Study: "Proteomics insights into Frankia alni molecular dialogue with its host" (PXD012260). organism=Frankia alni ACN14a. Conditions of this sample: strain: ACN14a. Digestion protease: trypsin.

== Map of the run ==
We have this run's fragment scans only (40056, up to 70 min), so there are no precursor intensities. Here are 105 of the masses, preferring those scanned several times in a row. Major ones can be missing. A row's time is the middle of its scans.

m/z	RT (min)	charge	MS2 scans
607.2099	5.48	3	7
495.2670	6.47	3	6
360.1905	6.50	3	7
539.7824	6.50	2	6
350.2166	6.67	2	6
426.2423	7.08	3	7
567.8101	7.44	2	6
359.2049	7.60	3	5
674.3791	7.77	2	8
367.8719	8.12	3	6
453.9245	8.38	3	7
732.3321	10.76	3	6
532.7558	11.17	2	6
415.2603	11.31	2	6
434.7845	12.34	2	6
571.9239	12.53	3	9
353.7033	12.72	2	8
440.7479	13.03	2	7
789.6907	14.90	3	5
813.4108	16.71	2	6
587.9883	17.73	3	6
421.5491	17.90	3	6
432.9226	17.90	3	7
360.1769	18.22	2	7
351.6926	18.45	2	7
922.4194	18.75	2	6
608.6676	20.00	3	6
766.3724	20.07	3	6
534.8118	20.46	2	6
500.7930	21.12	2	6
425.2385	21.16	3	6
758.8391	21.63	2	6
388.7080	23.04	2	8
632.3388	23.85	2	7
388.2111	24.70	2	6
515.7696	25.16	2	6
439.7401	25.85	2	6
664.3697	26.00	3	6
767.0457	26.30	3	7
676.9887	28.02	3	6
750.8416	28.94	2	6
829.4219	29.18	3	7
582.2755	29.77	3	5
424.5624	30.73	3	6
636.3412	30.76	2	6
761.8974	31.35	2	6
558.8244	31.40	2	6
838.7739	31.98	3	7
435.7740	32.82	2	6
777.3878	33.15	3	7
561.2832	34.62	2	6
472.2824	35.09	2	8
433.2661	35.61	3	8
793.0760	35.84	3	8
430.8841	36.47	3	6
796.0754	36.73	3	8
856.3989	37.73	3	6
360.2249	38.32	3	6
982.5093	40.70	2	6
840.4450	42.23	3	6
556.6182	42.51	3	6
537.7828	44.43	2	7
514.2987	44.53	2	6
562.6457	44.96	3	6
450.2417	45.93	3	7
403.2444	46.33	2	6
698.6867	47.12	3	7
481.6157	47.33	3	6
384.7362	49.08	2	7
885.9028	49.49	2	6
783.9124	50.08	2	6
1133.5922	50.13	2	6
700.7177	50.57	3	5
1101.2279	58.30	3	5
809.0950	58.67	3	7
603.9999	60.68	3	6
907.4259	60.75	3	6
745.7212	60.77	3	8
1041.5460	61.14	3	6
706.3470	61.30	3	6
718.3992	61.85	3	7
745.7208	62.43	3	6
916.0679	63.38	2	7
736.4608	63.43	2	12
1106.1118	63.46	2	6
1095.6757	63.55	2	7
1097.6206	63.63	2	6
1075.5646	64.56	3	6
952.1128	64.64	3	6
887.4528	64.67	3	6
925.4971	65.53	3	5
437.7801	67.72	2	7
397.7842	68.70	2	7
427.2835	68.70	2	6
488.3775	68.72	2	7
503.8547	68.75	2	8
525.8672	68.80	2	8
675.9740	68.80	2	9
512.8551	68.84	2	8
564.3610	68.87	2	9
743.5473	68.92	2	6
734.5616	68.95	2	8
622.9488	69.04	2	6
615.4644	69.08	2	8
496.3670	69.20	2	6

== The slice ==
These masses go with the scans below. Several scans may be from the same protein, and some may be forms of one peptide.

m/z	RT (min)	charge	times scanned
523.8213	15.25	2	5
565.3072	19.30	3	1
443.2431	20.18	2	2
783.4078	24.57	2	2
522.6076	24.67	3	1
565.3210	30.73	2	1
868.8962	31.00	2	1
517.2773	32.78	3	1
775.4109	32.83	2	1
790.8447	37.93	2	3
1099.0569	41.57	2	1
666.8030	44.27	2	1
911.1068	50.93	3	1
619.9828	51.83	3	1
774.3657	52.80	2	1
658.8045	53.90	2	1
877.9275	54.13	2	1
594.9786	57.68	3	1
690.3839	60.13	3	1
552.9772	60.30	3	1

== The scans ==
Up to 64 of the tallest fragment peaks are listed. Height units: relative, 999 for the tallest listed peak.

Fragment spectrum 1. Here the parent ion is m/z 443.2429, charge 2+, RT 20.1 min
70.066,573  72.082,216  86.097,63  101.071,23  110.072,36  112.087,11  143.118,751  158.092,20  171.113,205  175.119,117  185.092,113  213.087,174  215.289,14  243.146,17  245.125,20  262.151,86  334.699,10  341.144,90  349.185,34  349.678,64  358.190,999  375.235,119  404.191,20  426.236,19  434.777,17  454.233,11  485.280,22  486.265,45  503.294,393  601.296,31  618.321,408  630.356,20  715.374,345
Marked peaks: imm(P) (70.066) | imm(V) (72.082) | imm(L/I) (86.097) | imm(Q) (101.071) | imm(R-NH3) (112.087) | a2+ (143.118) | y1-NH3+ (158.092) | b2+ (171.113) | y1+ (175.119) | internal PD-CO (185.092) | internal PD (213.087) | y4-H2O++ (243.146) | y2-NH3+ (245.125) | y2+ (262.151) | internal PDQ (341.144) | y6-H2O++ (349.185) | y6-NH3++ (349.678) | y6++ (358.190) | y3+ (375.235) | internal PDQI (454.233) | y4-H2O+ (485.280) | y4-NH3+ (486.265) | y4+ (503.294) | y5-NH3+ (601.296) | y5+ (618.321) | y6+ (715.374)
Sequence: AVPDQISR, 99%

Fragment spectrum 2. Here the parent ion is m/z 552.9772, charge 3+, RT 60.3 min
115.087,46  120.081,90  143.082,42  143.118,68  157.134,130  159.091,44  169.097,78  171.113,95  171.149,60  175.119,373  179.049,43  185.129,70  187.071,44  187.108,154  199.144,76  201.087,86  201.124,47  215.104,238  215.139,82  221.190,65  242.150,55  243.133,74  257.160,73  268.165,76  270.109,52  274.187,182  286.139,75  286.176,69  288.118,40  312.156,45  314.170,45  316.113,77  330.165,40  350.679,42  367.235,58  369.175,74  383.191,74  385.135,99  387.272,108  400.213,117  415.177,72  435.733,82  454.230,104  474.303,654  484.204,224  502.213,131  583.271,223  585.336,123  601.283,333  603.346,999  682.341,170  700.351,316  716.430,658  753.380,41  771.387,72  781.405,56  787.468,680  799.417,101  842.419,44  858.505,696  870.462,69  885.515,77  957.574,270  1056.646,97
Marked peaks: internal AA-CO (115.087) | internal AA (143.082) | internal VA-CO (143.118) | internal AL-CO (157.134) | internal VA (171.113) | internal VV-CO (171.149) | y1+ (175.119) | internal AL (185.129) | internal DA (187.071) | a2+ (187.108) | internal VV (199.144) | internal AE (201.087) | internal SL (201.124) | b2+ (215.104) | internal LE-CO (215.139) | internal VAA (242.150) | internal LE (243.133) | y2-NH3+ (257.160) | internal SVV-H2O (268.165) | internal AES-H2O (270.109) | y2+ (274.187) | b3+ (286.139) | internal SVV (286.176) | internal AES (288.118) | internal LES-H2O (312.156) | internal ALE (314.170) | internal DAE (316.113) | internal LES (330.165) | y3+ (387.272) | y4+ (474.303) | b5-H2O+ (484.204) | b5+ (502.213) | b6-H2O+ (583.271) | y5-H2O+ (585.336) | b6+ (601.283) | y5+ (603.346) | b7-H2O+ (682.341) | b7+ (700.351) | y6+ (716.430) | b8-H2O+ (781.405) | y7+ (787.468) | b8+ (799.417) | y8+ (858.505) | b9+ (870.462) | y9+ (957.574) | y10+ (1056.646)
Sequence: VDAESVVVAALESLVR, 99%

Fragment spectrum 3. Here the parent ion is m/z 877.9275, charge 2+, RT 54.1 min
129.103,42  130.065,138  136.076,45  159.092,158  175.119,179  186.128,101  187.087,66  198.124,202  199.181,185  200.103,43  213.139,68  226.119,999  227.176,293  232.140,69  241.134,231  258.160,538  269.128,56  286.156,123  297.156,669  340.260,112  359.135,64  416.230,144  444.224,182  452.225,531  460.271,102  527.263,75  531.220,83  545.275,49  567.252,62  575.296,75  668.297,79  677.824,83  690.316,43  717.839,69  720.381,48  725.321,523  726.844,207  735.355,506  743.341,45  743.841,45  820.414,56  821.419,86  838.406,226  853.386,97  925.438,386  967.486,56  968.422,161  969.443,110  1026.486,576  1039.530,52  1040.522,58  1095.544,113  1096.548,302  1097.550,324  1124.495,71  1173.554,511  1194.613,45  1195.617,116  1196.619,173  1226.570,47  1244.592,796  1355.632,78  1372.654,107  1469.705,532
Marked peaks: imm(Y) (136.076) | imm(W) (159.092) | y1+ (175.119) | internal PQ-CO (198.124) | internal QA (200.103) | internal PQ (226.119) | y2+ (232.140) | a2+ (258.160) | b2+ (286.156) | internal PQA (297.156) | internal PQAF (444.224) | y4+ (452.225) | internal PQAFT (545.275) | y5+ (567.252) | y6+ (668.297) | y13-H2O++ (677.824) | y7+ (725.321) | y14-NH3++ (726.844) | y14++ (735.355) | y8+ (838.406) | y9+ (925.438) | y10+ (1026.486) | y11+ (1173.554) | y12-H2O+ (1226.570) | y12+ (1244.592) | y13-NH3+ (1355.632) | y13+ (1372.654) | y14+ (1469.705)
Sequence: WVPQAFTSLGTDGYGR, 99%

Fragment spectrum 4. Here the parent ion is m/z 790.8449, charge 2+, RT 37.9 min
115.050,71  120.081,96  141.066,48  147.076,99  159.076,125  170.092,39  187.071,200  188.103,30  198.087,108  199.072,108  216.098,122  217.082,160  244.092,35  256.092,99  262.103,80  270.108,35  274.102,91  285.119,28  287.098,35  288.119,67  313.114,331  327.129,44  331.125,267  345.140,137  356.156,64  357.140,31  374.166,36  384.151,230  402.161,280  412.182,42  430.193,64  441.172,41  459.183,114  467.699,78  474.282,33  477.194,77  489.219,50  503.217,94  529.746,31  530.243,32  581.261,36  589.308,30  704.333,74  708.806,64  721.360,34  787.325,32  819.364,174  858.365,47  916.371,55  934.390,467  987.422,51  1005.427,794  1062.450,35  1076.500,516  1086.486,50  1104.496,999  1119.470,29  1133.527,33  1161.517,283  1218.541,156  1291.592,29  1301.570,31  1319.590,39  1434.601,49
Marked peaks: internal GG (115.050) | imm(F) (120.081) | internal GT-H2O (141.066) | y2+ (147.076) | internal GT (159.076) | internal DA (187.071) | internal GGT-H2O (198.087) | internal TD-H2O (199.072) | internal GGT (216.098) | internal TD (217.082) | y3-H2O+ (244.092) | internal GTD-H2O (256.092) | y3+ (262.103) | internal TDA-H2O (270.108) | internal GTD (274.102) | internal TDA (288.119) | internal GGTD (331.125) | y4-H2O+ (345.140) | y5-H2O+ (402.161) | y6-H2O+ (459.183) | b8++ (467.699) | b4+ (474.282) | y6+ (477.194) | b9++ (503.217) | b11++ (581.261) | b5+ (589.308) | b6+ (704.333) | b14-H2O++ (708.806) | b7+ (819.364) | b8-H2O+ (916.371) | b8+ (934.390) | b9-H2O+ (987.422) | b9+ (1005.427) | a10+ (1076.500) | b10-H2O+ (1086.486) | b10+ (1104.496) | a11+ (1133.527) | b11+ (1161.517) | b12+ (1218.541) | a13+ (1291.592) | b13-H2O+ (1301.570) | b13+ (1319.590) | b14+ (1434.601)
Sequence: FGLRDDDDAVGGTDAG, 99%

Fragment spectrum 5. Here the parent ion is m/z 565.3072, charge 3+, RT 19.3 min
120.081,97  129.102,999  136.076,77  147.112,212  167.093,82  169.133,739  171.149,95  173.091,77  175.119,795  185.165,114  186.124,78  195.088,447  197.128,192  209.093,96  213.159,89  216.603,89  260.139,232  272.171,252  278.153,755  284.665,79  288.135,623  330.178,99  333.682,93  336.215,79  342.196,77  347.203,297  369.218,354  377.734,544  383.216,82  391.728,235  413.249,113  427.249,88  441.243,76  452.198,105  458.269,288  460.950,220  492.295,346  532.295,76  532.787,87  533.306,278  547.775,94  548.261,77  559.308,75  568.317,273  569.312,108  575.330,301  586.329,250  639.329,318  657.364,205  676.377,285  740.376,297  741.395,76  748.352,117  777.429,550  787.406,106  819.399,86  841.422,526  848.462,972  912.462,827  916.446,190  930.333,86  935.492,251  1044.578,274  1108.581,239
Marked peaks: imm(F) (120.081) | y1+ (175.119) | b2+ (186.124) | b6-H2O++ (284.665) | b4+ (330.178) | b7-NH3++ (333.682) | b7++ (342.196) | b8-NH3++ (383.216) | b8++ (391.728) | b9++ (427.249) | b5-NH3+ (441.243) | b5+ (458.269) | y4+ (492.295) | prec-H2O+++ (559.308) | b6-H2O+ (568.317) | b6-NH3+ (569.312) | y5-CH4SO+ (575.330) | b6+ (586.329) | y5+ (639.329) | y6-CH4SO+ (676.377) | y6+ (740.376) | y7-CH4SO+ (777.429) | y7+ (841.422) | y8-CH4SO+ (848.462) | y8+ (912.462) | y10-CH4SO+ (1044.578) | y10+ (1108.581)
Sequence: KGSGKQPVATTM[+15.9949]AFVR, 99%

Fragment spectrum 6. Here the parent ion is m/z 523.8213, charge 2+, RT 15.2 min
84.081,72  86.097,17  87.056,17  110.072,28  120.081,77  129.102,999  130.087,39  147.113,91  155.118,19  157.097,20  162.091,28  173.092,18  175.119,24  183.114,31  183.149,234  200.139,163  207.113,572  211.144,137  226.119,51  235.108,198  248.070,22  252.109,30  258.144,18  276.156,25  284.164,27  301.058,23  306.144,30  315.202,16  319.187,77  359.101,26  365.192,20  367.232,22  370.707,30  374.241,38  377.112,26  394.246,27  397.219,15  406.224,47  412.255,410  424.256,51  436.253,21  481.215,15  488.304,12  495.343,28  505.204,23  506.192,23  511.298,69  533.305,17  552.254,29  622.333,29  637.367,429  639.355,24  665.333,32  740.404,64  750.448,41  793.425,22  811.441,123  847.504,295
Marked peaks: imm(K-NH3) (84.081) | imm(L/I) (86.097) | y1-H2O+ (129.102) | y1-NH3+ (130.087) | y1+ (147.113) | b2-NH3+ (183.114) | b2+ (200.139) | y3+ (315.202) | y6++ (319.187) | y4-H2O+ (394.246) | y4+ (412.255) | y8++ (424.256) | internal PLPQ (436.253) | y9++ (488.304) | internal PLPQP (533.305) | y6+ (637.367) | y7+ (750.448) | y8+ (847.504)
Sequence: AKPLPQPPAK, 99%
Looks chimeric with: SFATQHNLK (2+), giving b2+ (235.108) | b3+ (306.144) | y3+ (374.241) | y4+ (511.298) | y5+ (639.355) | y6+ (740.404) | y7+ (811.441)

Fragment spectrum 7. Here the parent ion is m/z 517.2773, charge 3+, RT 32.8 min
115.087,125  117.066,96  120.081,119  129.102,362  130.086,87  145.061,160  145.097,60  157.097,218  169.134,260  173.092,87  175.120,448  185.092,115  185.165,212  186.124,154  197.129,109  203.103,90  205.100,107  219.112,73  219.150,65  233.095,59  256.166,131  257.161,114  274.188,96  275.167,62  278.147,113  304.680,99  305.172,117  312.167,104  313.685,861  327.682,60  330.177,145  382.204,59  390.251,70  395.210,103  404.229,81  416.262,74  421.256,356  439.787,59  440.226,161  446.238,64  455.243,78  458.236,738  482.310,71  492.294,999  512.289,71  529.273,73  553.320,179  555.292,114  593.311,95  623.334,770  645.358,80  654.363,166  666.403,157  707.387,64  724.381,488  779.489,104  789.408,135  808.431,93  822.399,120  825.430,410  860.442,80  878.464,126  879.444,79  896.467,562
Marked peaks: a2+ (117.066) | imm(F) (120.081) | b2+ (145.061) | internal AT-CO (145.097) | internal PV-CO (169.134) | internal AT (173.092) | y1+ (175.120) | internal TT-H2O (185.092) | internal GK (186.124) | internal PV (197.129) | internal TT (203.103) | internal TM-CO (205.100) | internal AF (219.112) | internal TM (233.095) | y2-NH3+ (257.161) | y2+ (274.188) | b6++ (278.147) | b7++ (327.682) | b4+ (330.177) | y3-NH3+ (404.229) | y3+ (421.256) | b5-H2O+ (440.226) | b10-H2O++ (455.243) | b5+ (458.236) | y4+ (492.294) | b6+ (555.292) | y5+ (623.334) | b7+ (654.363) | b8-H2O+ (707.387) | y6+ (724.381) | b9-H2O+ (808.431) | y7+ (825.430) | y8-H2O+ (878.464) | y8-NH3+ (879.444) | y8+ (896.467)
Sequence: GSGKQPVATTMAFVR, 99%

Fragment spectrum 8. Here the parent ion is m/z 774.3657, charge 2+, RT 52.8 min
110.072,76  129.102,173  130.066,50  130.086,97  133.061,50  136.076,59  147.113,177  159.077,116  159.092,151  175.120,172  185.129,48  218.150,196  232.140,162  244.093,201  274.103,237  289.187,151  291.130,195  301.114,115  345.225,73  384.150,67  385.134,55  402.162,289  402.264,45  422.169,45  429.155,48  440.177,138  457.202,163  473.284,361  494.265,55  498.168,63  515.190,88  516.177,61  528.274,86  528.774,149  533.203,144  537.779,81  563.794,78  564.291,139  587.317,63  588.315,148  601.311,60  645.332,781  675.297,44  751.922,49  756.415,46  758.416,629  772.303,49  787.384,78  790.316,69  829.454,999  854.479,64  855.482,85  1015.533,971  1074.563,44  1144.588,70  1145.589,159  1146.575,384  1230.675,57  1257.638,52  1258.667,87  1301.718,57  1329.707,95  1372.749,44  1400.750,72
Marked peaks: b2+ (159.077) | imm(W) (159.092) | y1+ (175.120) | internal AL (185.129) | y2+ (232.140) | internal DQ (244.093) | b3+ (274.103) | internal GDQ (301.114) | y3+ (345.225) | b4-H2O+ (384.150) | b4-NH3+ (385.134) | b4+ (402.162) | y4+ (473.284) | b5-H2O+ (515.190) | b5-NH3+ (516.177) | b5+ (533.203) | y5+ (588.315) | y6+ (645.332) | y7+ (758.416) | b7-H2O+ (772.303) | b7+ (790.316) | y8+ (829.454) | y9+ (1015.533) | y10+ (1146.575)
Sequence: TGDQMWALGDQLGR, 99%

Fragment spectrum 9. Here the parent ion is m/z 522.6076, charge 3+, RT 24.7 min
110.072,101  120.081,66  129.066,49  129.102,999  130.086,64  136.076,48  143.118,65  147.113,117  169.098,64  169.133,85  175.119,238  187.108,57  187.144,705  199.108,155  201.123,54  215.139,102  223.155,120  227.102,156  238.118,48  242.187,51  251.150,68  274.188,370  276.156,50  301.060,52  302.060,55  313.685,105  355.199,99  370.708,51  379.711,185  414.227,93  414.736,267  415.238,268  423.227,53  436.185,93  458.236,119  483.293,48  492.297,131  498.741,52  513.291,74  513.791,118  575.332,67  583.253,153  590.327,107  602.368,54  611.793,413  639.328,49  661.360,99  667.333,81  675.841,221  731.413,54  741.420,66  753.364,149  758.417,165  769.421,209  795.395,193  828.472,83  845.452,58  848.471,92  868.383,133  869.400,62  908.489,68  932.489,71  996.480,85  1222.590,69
Marked peaks: imm(F) (120.081) | y1-H2O+ (129.102) | y1-NH3+ (130.086) | y1+ (147.113) | a2+ (187.144) | b2+ (215.139) | y2+ (276.156) | internal KPE (355.199) | y3+ (436.185) | internal KPEK (483.293) | y8++ (498.741) | y4+ (583.253) | y10++ (611.793) | y11-NH3++ (667.333) | y11++ (675.841) | y6+ (753.364) | y7+ (868.383) | y8+ (996.480) | y10+ (1222.590)
Sequence: TLKPEKDGLFC[+57.0215]EK with an M+1 precursor, 90%
Looks chimeric with: LSSPATLNSR (2+), giving y1+ (175.119) | b2+ (201.123) | y5+ (590.327) | y6+ (661.360) | y7+ (758.417) | y8+ (845.452)

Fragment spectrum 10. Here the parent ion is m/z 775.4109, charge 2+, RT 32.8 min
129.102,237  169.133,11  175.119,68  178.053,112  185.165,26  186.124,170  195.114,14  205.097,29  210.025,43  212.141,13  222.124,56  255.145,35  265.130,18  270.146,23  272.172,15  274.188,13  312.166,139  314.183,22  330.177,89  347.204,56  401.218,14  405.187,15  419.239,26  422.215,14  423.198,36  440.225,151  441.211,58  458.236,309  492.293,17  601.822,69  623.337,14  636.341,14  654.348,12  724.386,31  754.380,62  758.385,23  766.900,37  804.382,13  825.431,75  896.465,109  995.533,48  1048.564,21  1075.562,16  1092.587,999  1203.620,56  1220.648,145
The same neutral mass as scan 7, at another charge and at about the same time. Recurring here: scan 7's b5+, y1+, y2+, y4+, y5+, y6+, y7+ and y8+.
Marked peaks: y1+ (175.119) | internal GK (186.124) | y2+ (274.188) | b4-H2O+ (312.166) | internal GKQ (314.183) | b4+ (330.177) | internal SGKQ (401.218) | b5-H2O+ (440.225) | b5-NH3+ (441.211) | b5+ (458.236) | y4+ (492.293) | y11-H2O++ (601.822) | y5+ (623.337) | b7-H2O+ (636.341) | y6+ (724.386) | prec-NH3++ (766.900) | y7+ (825.431) | y8+ (896.465) | y9+ (995.533) | y10-NH3+ (1075.562) | y10+ (1092.587) | y11-NH3+ (1203.620) | y11+ (1220.648)
Sequence: GSGKQPVATTMAFVR, 99%

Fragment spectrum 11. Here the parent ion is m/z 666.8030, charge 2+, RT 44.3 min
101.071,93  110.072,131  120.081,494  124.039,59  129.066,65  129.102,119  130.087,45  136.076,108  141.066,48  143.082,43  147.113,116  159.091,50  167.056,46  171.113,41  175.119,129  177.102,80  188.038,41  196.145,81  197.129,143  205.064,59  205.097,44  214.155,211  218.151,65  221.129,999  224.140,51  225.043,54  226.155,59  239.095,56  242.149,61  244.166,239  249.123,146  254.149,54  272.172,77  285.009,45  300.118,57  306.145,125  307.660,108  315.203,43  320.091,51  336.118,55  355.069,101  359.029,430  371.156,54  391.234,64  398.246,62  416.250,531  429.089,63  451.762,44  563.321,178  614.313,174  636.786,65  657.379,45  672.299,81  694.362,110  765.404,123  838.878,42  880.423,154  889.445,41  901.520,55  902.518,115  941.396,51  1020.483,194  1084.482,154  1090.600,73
Marked peaks: imm(F) (120.081) | y1-H2O+ (129.102) | y1-NH3+ (130.087) | y1+ (147.113) | internal FG-CO (177.102) | internal GM[+15.9949] (205.064) | internal FG (205.097) | y2+ (218.151) | a2+ (221.129) | b2+ (249.123) | b3+ (306.145) | internal GM[+15.9949]D (320.091) | y4+ (416.250) | y5+ (563.321) | y6+ (694.362) | y7+ (765.404) | y8+ (880.423) | y10-CH4SO+ (1020.483) | y10+ (1084.482)
Sequence: TFGM[+15.9949]DAMFPTAK, 99%

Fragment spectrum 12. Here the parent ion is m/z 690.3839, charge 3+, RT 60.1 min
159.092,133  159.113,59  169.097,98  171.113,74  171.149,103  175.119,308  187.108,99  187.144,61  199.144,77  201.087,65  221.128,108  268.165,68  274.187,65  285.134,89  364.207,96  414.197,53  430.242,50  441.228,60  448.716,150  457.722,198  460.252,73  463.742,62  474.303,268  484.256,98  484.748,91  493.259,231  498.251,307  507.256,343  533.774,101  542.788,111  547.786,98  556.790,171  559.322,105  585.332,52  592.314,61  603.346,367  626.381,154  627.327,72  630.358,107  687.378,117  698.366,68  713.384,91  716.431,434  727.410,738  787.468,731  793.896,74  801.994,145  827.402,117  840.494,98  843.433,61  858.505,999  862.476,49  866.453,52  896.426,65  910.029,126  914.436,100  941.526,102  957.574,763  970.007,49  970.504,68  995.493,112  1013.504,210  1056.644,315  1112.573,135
Relative to scan 2, the neutral mass is about 412.22 Da heavier. Shared peaks include that scan's y2+, y4+, y5+, y6+, y7+, y8+, y9+ and y10+. Moved by the same mass: that scan's b2+ to 627.327 (b5+ here), b3+ to 698.366 (b6+ here), b5+ to 914.436 (b8+ here), b6+ to 1013.504 (b9+ here), b7+ to 1112.573 (b10+ here).
Marked peaks: internal SV-CO (159.113) | internal SV-H2O (169.097) | internal VA (171.113) | internal VV-CO (171.149) | y1+ (175.119) | internal SV (187.108) | internal VV (199.144) | internal AE (201.087) | y2+ (274.187) | b2+ (285.134) | b8-H2O++ (448.716) | b8++ (457.722) | y4+ (474.303) | b9-H2O++ (498.251) | b9++ (507.256) | b10-H2O++ (547.786) | b10++ (556.790) | y5-H2O+ (585.332) | y5+ (603.346) | b5+ (627.327) | b6+ (698.366) | y6+ (716.431) | y7+ (787.468) | b7+ (827.402) | y8-H2O+ (840.494) | y8+ (858.505) | b8-H2O+ (896.426) | b8+ (914.436) | y9+ (957.574) | b9-H2O+ (995.493) | b9+ (1013.504) | y10+ (1056.644) | b10+ (1112.573)
Sequence: HFKVDAESVVVAALESLVR, 99%

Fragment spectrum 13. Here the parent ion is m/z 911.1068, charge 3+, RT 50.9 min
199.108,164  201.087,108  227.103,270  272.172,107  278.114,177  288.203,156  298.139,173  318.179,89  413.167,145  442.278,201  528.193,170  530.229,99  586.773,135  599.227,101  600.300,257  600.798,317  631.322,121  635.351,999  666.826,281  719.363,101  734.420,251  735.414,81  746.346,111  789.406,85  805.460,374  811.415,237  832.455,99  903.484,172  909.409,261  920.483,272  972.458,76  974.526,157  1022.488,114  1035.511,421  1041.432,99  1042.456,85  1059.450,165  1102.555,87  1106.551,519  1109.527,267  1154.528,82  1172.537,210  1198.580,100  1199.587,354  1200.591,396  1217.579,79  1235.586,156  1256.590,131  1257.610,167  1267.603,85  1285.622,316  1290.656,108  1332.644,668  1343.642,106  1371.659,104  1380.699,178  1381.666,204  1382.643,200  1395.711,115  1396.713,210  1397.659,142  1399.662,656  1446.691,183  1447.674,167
Marked peaks: internal PE-CO (199.108) | b2+ (201.087) | internal PE (227.103) | internal PEA (298.139) | y5++ (318.179) | internal PEAD (413.167) | internal PEADD (528.193) | b9++ (530.229) | b10++ (586.773) | internal PEADDA (599.227) | y5+ (635.351) | y12++ (666.826) | y6+ (734.420) | y7+ (805.460) | y8+ (920.483) | y9+ (1035.511) | b9-H2O+ (1041.432) | b9+ (1059.450) | y10+ (1106.551) | b10-H2O+ (1154.528) | b10+ (1172.537) | y11-H2O+ (1217.579) | y11+ (1235.586) | y22-NH3++ (1257.610) | b11-H2O+ (1267.603) | b11+ (1285.622) | y12+ (1332.644) | b12-H2O+ (1381.666) | b12-NH3+ (1382.643) | b12+ (1399.662) | y13+ (1446.691)
Sequence: EALDC[+57.0215]ERANLLNPEADDAVPYVTR, 99%

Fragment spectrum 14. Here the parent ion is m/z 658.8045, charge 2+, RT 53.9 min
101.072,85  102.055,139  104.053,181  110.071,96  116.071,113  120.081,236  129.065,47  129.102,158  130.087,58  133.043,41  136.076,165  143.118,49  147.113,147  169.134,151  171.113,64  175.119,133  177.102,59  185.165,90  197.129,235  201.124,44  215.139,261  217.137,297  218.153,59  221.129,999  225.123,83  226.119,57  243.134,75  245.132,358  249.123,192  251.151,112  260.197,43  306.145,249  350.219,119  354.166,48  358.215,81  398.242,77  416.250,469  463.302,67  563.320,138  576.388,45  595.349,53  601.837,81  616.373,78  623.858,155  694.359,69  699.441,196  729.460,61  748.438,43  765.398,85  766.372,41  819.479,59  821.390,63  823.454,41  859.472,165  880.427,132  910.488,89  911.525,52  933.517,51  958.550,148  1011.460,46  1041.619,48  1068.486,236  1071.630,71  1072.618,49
Against scan 11, the neutral mass is about 16.00 Da lighter. The peaks in common include that scan's b3+, y1+, y2+, y4+, y5+, y6+, y7+ and y8+. Shifted by that mass: that scan's y10+ to 1068.486.
Marked peaks: imm(M) (104.053) | imm(F) (120.081) | y1-H2O+ (129.102) | y1-NH3+ (130.087) | y1+ (147.113) | y2-NH3+ (201.124) | y2+ (218.153) | a2+ (221.129) | b2+ (249.123) | b3+ (306.145) | y4-H2O+ (398.242) | y4+ (416.250) | y5+ (563.320) | y6+ (694.359) | y7+ (765.398) | y8+ (880.427) | y9+ (1011.460) | y10+ (1068.486)
Sequence: TFGMDAMFPTAK, 99%

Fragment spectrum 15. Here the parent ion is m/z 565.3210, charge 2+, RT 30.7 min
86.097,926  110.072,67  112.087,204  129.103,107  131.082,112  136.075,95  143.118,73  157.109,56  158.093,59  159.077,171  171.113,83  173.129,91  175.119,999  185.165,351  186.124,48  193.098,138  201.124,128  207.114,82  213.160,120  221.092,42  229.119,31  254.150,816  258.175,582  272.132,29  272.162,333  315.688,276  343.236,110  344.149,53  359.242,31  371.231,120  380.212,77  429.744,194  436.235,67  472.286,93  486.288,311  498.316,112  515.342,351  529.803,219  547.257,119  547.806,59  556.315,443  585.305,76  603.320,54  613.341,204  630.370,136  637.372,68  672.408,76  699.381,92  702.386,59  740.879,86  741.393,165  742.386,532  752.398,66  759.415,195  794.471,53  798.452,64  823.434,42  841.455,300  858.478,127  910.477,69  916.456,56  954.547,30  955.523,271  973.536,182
Marked peaks: imm(L/I) (86.097) | imm(R-NH3) (112.087) | a2+ (131.082) | y1-H2O+ (157.109) | y1-NH3+ (158.093) | b2+ (159.077) | internal SL-CO (173.129) | y1+ (175.119) | internal LV-CO (185.165) | internal SL (201.124) | internal LV (213.160) | internal VE (229.119) | b3-H2O+ (254.150) | b3+ (272.162) | y5++ (315.688) | a4+ (343.236) | internal VED (344.149) | b4+ (371.231) | y6++ (380.212) | y7++ (429.744) | y8++ (486.288) | y4-NH3+ (498.316) | y4+ (515.342) | y9++ (529.803) | prec-H2O++ (556.315) | y5-NH3+ (613.341) | y5+ (630.370) | y6-NH3+ (742.386) | y6+ (759.415) | y7-NH3+ (841.455) | y7+ (858.478) | y8-NH3+ (954.547) | b9+ (955.523)
Sequence: ASLVEDAIRR, 99%

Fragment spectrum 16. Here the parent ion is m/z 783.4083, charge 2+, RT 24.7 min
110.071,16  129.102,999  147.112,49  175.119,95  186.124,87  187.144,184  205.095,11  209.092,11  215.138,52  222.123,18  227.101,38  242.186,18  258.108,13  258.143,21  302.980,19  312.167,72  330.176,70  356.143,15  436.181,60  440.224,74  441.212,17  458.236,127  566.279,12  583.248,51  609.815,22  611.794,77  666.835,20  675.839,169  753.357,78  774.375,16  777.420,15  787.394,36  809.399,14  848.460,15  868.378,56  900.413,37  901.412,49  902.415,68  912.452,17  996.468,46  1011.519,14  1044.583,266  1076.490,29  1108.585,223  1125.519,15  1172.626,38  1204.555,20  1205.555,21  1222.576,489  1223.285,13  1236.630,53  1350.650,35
Against scan 7, this peptide measures about 15.99 Da heavier. Recurring here: scan 7's b4+, b5+ and y1+. Moved by the same mass: scan 7's y8+ to 912.452.
Marked peaks: y1+ (175.119) | b4-H2O+ (312.167) | b4+ (330.176) | b5-H2O+ (440.224) | b5-NH3+ (441.212) | b5+ (458.236) | y11-H2O++ (609.815) | y7-CH4SO+ (777.420) | y8-CH4SO+ (848.460) | y8+ (912.452) | y9+ (1011.519) | y10-CH4SO+ (1044.583) | y10+ (1108.585) | y11+ (1236.630)
Sequence: GSGKQPVATTM[+15.9949]AFVR, 90%
Looks chimeric with: TLKPEKDGLFC[+57.0215]EK (2+), giving y1+ (147.112) | b2+ (215.138) | y4+ (583.248) | y6+ (753.357) | y9+ (1125.519) | y10+ (1222.576)

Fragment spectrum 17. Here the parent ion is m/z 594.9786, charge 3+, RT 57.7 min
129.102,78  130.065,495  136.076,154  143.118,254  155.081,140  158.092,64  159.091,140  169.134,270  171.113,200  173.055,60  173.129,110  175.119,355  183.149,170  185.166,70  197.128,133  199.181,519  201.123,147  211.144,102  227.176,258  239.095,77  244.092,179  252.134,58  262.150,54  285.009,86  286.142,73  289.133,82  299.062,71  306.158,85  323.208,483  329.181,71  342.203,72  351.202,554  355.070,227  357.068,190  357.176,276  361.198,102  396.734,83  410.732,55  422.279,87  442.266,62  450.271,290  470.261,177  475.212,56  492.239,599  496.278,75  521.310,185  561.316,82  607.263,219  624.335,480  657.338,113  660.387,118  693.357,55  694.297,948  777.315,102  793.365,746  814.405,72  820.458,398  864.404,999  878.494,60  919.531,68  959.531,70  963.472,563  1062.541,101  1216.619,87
Marked peaks: internal VA-CO (143.118) | internal PG (155.081) | y1-NH3+ (158.092) | imm(W) (159.091) | internal PV-CO (169.134) | internal VA (171.113) | internal DG (173.055) | y1+ (175.119) | internal PV (197.128) | a2+ (199.181) | b2+ (227.176) | internal DGA (244.092) | internal PGP (252.134) | internal LDG (286.142) | y2-NH3+ (289.133) | y2+ (306.158) | b3+ (342.203) | internal PGPV (351.202) | internal LDGA (357.176) | a5+ (442.266) | internal PGPVV (450.271) | b5+ (470.261) | y3-NH3+ (475.212) | y3+ (492.239) | internal PGPVVA (521.310) | y4+ (607.263) | b7+ (624.335) | y12++ (657.338) | y5+ (694.297) | y6+ (793.365) | b9+ (820.458) | y7+ (864.404) | b10+ (919.531) | y8+ (963.472) | y9+ (1062.541) | y11+ (1216.619)
Sequence: ILDGAPGPVVAVSDWMR, 99%

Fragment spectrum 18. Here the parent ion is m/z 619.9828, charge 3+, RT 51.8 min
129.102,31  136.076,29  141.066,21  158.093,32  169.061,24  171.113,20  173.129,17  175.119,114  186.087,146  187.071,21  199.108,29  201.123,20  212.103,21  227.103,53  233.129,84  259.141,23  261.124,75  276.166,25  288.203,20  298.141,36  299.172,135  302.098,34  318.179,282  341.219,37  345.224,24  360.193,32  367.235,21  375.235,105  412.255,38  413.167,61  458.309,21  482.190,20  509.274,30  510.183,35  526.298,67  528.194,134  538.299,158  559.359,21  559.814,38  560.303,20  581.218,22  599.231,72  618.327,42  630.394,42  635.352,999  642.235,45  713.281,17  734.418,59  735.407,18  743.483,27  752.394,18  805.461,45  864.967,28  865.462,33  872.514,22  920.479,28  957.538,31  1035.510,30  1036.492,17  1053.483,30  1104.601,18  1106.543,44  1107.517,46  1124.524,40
Relative to scan 13, the neutral mass is about 873.37 Da lighter. Recurring here: scan 13's y5+, y5++, y6+, y7+, y8+, y9+ and y10+. Moved by the same mass: that scan's b10+ to 299.172 (b3+ here), b11+ to 412.255 (b4+ here), b12+ to 526.298 (b5+ here).
Marked peaks: imm(Y) (136.076) | a2+ (158.093) | b2-NH3+ (169.061) | internal AV (171.113) | internal VT-CO (173.129) | y1+ (175.119) | b2+ (186.087) | internal AD (187.071) | internal PE-CO (199.108) | internal VT (201.123) | internal NP (212.103) | internal PE (227.103) | internal PY-CO (233.129) | y2-NH3+ (259.141) | internal PY (261.124) | y2+ (276.166) | internal PEA (298.141) | b3+ (299.172) | internal ADD (302.098) | y5++ (318.179) | internal NLL (341.219) | internal VPY (360.193) | y3+ (375.235) | b4+ (412.255) | internal PEAD (413.167) | b5-NH3+ (509.274) | b5+ (526.298) | internal PEADD (528.194) | y4+ (538.299) | internal PEADDA (599.231) | y5-NH3+ (618.327) | y5+ (635.352) | y6+ (734.418) | b7+ (752.394) | y7+ (805.461) | y8+ (920.479) | y9+ (1035.510) | b10+ (1053.483) | y10+ (1106.543) | b11+ (1124.524)
Sequence: ANLLNPEADDAVPYVTR, 99%

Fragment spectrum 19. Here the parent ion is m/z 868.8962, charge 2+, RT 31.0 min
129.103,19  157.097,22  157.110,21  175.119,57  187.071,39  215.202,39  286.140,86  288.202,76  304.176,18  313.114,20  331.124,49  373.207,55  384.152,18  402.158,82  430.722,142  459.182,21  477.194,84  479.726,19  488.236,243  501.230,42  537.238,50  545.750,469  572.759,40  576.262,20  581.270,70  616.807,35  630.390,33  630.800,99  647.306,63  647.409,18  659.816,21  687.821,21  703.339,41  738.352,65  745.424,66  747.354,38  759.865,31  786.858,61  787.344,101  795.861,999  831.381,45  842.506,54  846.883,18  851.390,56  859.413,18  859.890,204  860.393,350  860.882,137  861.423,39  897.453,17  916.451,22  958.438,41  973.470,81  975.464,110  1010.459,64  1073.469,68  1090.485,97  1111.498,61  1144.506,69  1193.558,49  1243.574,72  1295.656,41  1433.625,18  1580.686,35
Relative to scan 4, this peptide measures about 156.10 Da heavier. Shared peaks include that scan's y6+. Moved by the same mass, divided by the ion's charge: scan 4's b4+ to 630.390 (b5+ here), b5+ to 745.424 (b6+ here), b7+ to 975.464 (b8+ here), b8+ to 1090.485 (b9+ here), b8++ to 545.750 (b9++ here).
Marked peaks: internal VG-CO (129.103) | internal VG (157.097) | internal DA (187.071) | internal DAV (286.140) | b2+ (304.176) | internal GGTD (331.124) | y5-H2O+ (402.158) | y6-H2O+ (459.182) | y6+ (477.194) | b8-NH3++ (479.726) | b8++ (488.236) | b9-NH3++ (537.238) | b9++ (545.750) | b10-NH3++ (572.759) | y7+ (576.262) | b10++ (581.270) | b5+ (630.390) | b11++ (630.800) | y8+ (647.306) | b13++ (687.821) | b14++ (738.352) | b6+ (745.424) | b15-H2O++ (786.858) | b15-NH3++ (787.344) | b15++ (795.861) | b16++ (831.381) | prec-H2O++ (859.890) | prec-NH3++ (860.393) | b8-NH3+ (958.438) | b8+ (975.464) | b9-NH3+ (1073.469) | b9+ (1090.485) | b10-NH3+ (1144.506) | b11-NH3+ (1243.574) | y15+ (1433.625) | y16+ (1580.686)
Sequence: RFGLRDDDDAVGGTDAG, 99%

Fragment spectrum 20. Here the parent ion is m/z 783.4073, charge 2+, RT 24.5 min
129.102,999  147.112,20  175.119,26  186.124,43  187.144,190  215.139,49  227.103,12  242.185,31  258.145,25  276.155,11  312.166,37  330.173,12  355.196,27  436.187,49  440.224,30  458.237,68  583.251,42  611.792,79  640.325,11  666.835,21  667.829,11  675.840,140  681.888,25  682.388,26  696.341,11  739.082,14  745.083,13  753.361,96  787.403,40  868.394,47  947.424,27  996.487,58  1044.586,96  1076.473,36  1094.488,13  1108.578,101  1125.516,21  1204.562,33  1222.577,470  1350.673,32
Marked peaks: y1-H2O+ (129.102) | y1+ (147.112) | a2+ (187.144) | b2+ (215.139) | internal PE (227.103) | internal LK (242.185) | y2-H2O+ (258.145) | y2+ (276.155) | internal KPE (355.196) | y3+ (436.187) | y4+ (583.251) | y10++ (611.792) | y11-H2O++ (666.835) | y11++ (675.840) | y5+ (696.341) | y6+ (753.361) | y7+ (868.394) | y8+ (996.487) | y9+ (1125.516) | y10-H2O+ (1204.562) | y10+ (1222.577) | y11+ (1350.673)
Sequence: TLKPEKDGLFC[+57.0215]EK with an M+1 precursor, 90%

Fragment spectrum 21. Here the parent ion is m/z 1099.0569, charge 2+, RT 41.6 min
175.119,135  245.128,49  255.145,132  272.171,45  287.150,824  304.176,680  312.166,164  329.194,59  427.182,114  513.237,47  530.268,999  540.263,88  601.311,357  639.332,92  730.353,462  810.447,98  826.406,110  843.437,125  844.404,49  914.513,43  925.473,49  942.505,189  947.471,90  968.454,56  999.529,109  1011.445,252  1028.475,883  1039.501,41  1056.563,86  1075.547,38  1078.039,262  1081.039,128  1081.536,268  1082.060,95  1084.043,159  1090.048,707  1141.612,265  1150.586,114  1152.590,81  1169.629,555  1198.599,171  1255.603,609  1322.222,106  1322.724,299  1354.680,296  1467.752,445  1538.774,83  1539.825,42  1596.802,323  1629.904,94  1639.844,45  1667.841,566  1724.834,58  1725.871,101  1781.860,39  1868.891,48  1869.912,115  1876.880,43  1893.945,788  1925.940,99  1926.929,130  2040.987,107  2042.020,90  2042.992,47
Marked peaks: y1+ (175.119) | y2-NH3+ (255.145) | y2+ (272.171) | b2-NH3+ (287.150) | b2+ (304.176) | y3-NH3+ (312.166) | y3+ (329.194) | internal PAEE (427.182) | y6-NH3+ (513.237) | y6+ (530.268) | internal PAEEL (540.263) | b5+ (601.311) | internal PAEELV (639.332) | b6+ (730.353) | b7-NH3+ (826.406) | b7+ (843.437) | a8+ (914.513) | b8-NH3+ (925.473) | b8+ (942.505) | y21++ (947.471) | b9+ (999.529) | y12-NH3+ (1011.445) | y12+ (1028.475) | b10+ (1056.563) | prec-H2O++ (1090.048) | b11-NH3+ (1152.590) | b11+ (1169.629) | y14+ (1198.599) | y15+ (1255.603) | y16+ (1354.680) | b15+ (1467.752) | y18+ (1596.802) | a17+ (1639.844) | b17+ (1667.841) | b19+ (1781.860) | b20+ (1868.891) | y21+ (1893.945) | b21+ (1925.940) | b21+ iso1 (1926.929)
Sequence: FRPAEELVGGLPSGGAEGGSGPR, 99%

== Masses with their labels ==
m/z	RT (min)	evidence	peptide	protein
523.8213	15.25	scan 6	AKPLPQPPAK	aceE
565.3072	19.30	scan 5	KGSGKQPVATTM[+15.9949]AFVR	aceE
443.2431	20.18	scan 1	AVPDQISR	aceE
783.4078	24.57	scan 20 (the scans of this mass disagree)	TLKPEKDGLFC[+57.0215]EK with an M+1 precursor	rpoC
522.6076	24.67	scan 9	TLKPEKDGLFC[+57.0215]EK with an M+1 precursor	rpoC
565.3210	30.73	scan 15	ASLVEDAIRR	aceE
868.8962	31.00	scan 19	RFGLRDDDDAVGGTDAG	aceE
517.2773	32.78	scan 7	GSGKQPVATTMAFVR	aceE
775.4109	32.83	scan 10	GSGKQPVATTMAFVR	aceE
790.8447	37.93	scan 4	FGLRDDDDAVGGTDAG	aceE
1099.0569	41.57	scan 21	FRPAEELVGGLPSGGAEGGSGPR	aceE
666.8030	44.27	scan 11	TFGM[+15.9949]DAMFPTAK	aceE
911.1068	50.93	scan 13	EALDC[+57.0215]ERANLLNPEADDAVPYVTR	aceE
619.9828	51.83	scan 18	ANLLNPEADDAVPYVTR	aceE
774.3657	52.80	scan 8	TGDQMWALGDQLGR	aceE
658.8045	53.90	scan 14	TFGMDAMFPTAK	aceE
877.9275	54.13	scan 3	WVPQAFTSLGTDGYGR	aceE
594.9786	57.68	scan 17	ILDGAPGPVVAVSDWMR	aceE
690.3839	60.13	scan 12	HFKVDAESVVVAALESLVR	aceE
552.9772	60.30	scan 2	VDAESVVVAALESLVR	aceE

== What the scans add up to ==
- Scans 1, 2, 3, 4, 5, 6, 7, 8, 10, 11, 12, 13, 14, 15, 16, 17, 18, 19 and 21: 16 peptides of Pyruvate dehydrogenase E1 component (aceE, Q0RFQ0). These scans cover residues 491-500, 507-522, 547-558, 629-642, 739-761, 803-867, 877-895 and 901-926 of its 926 residues.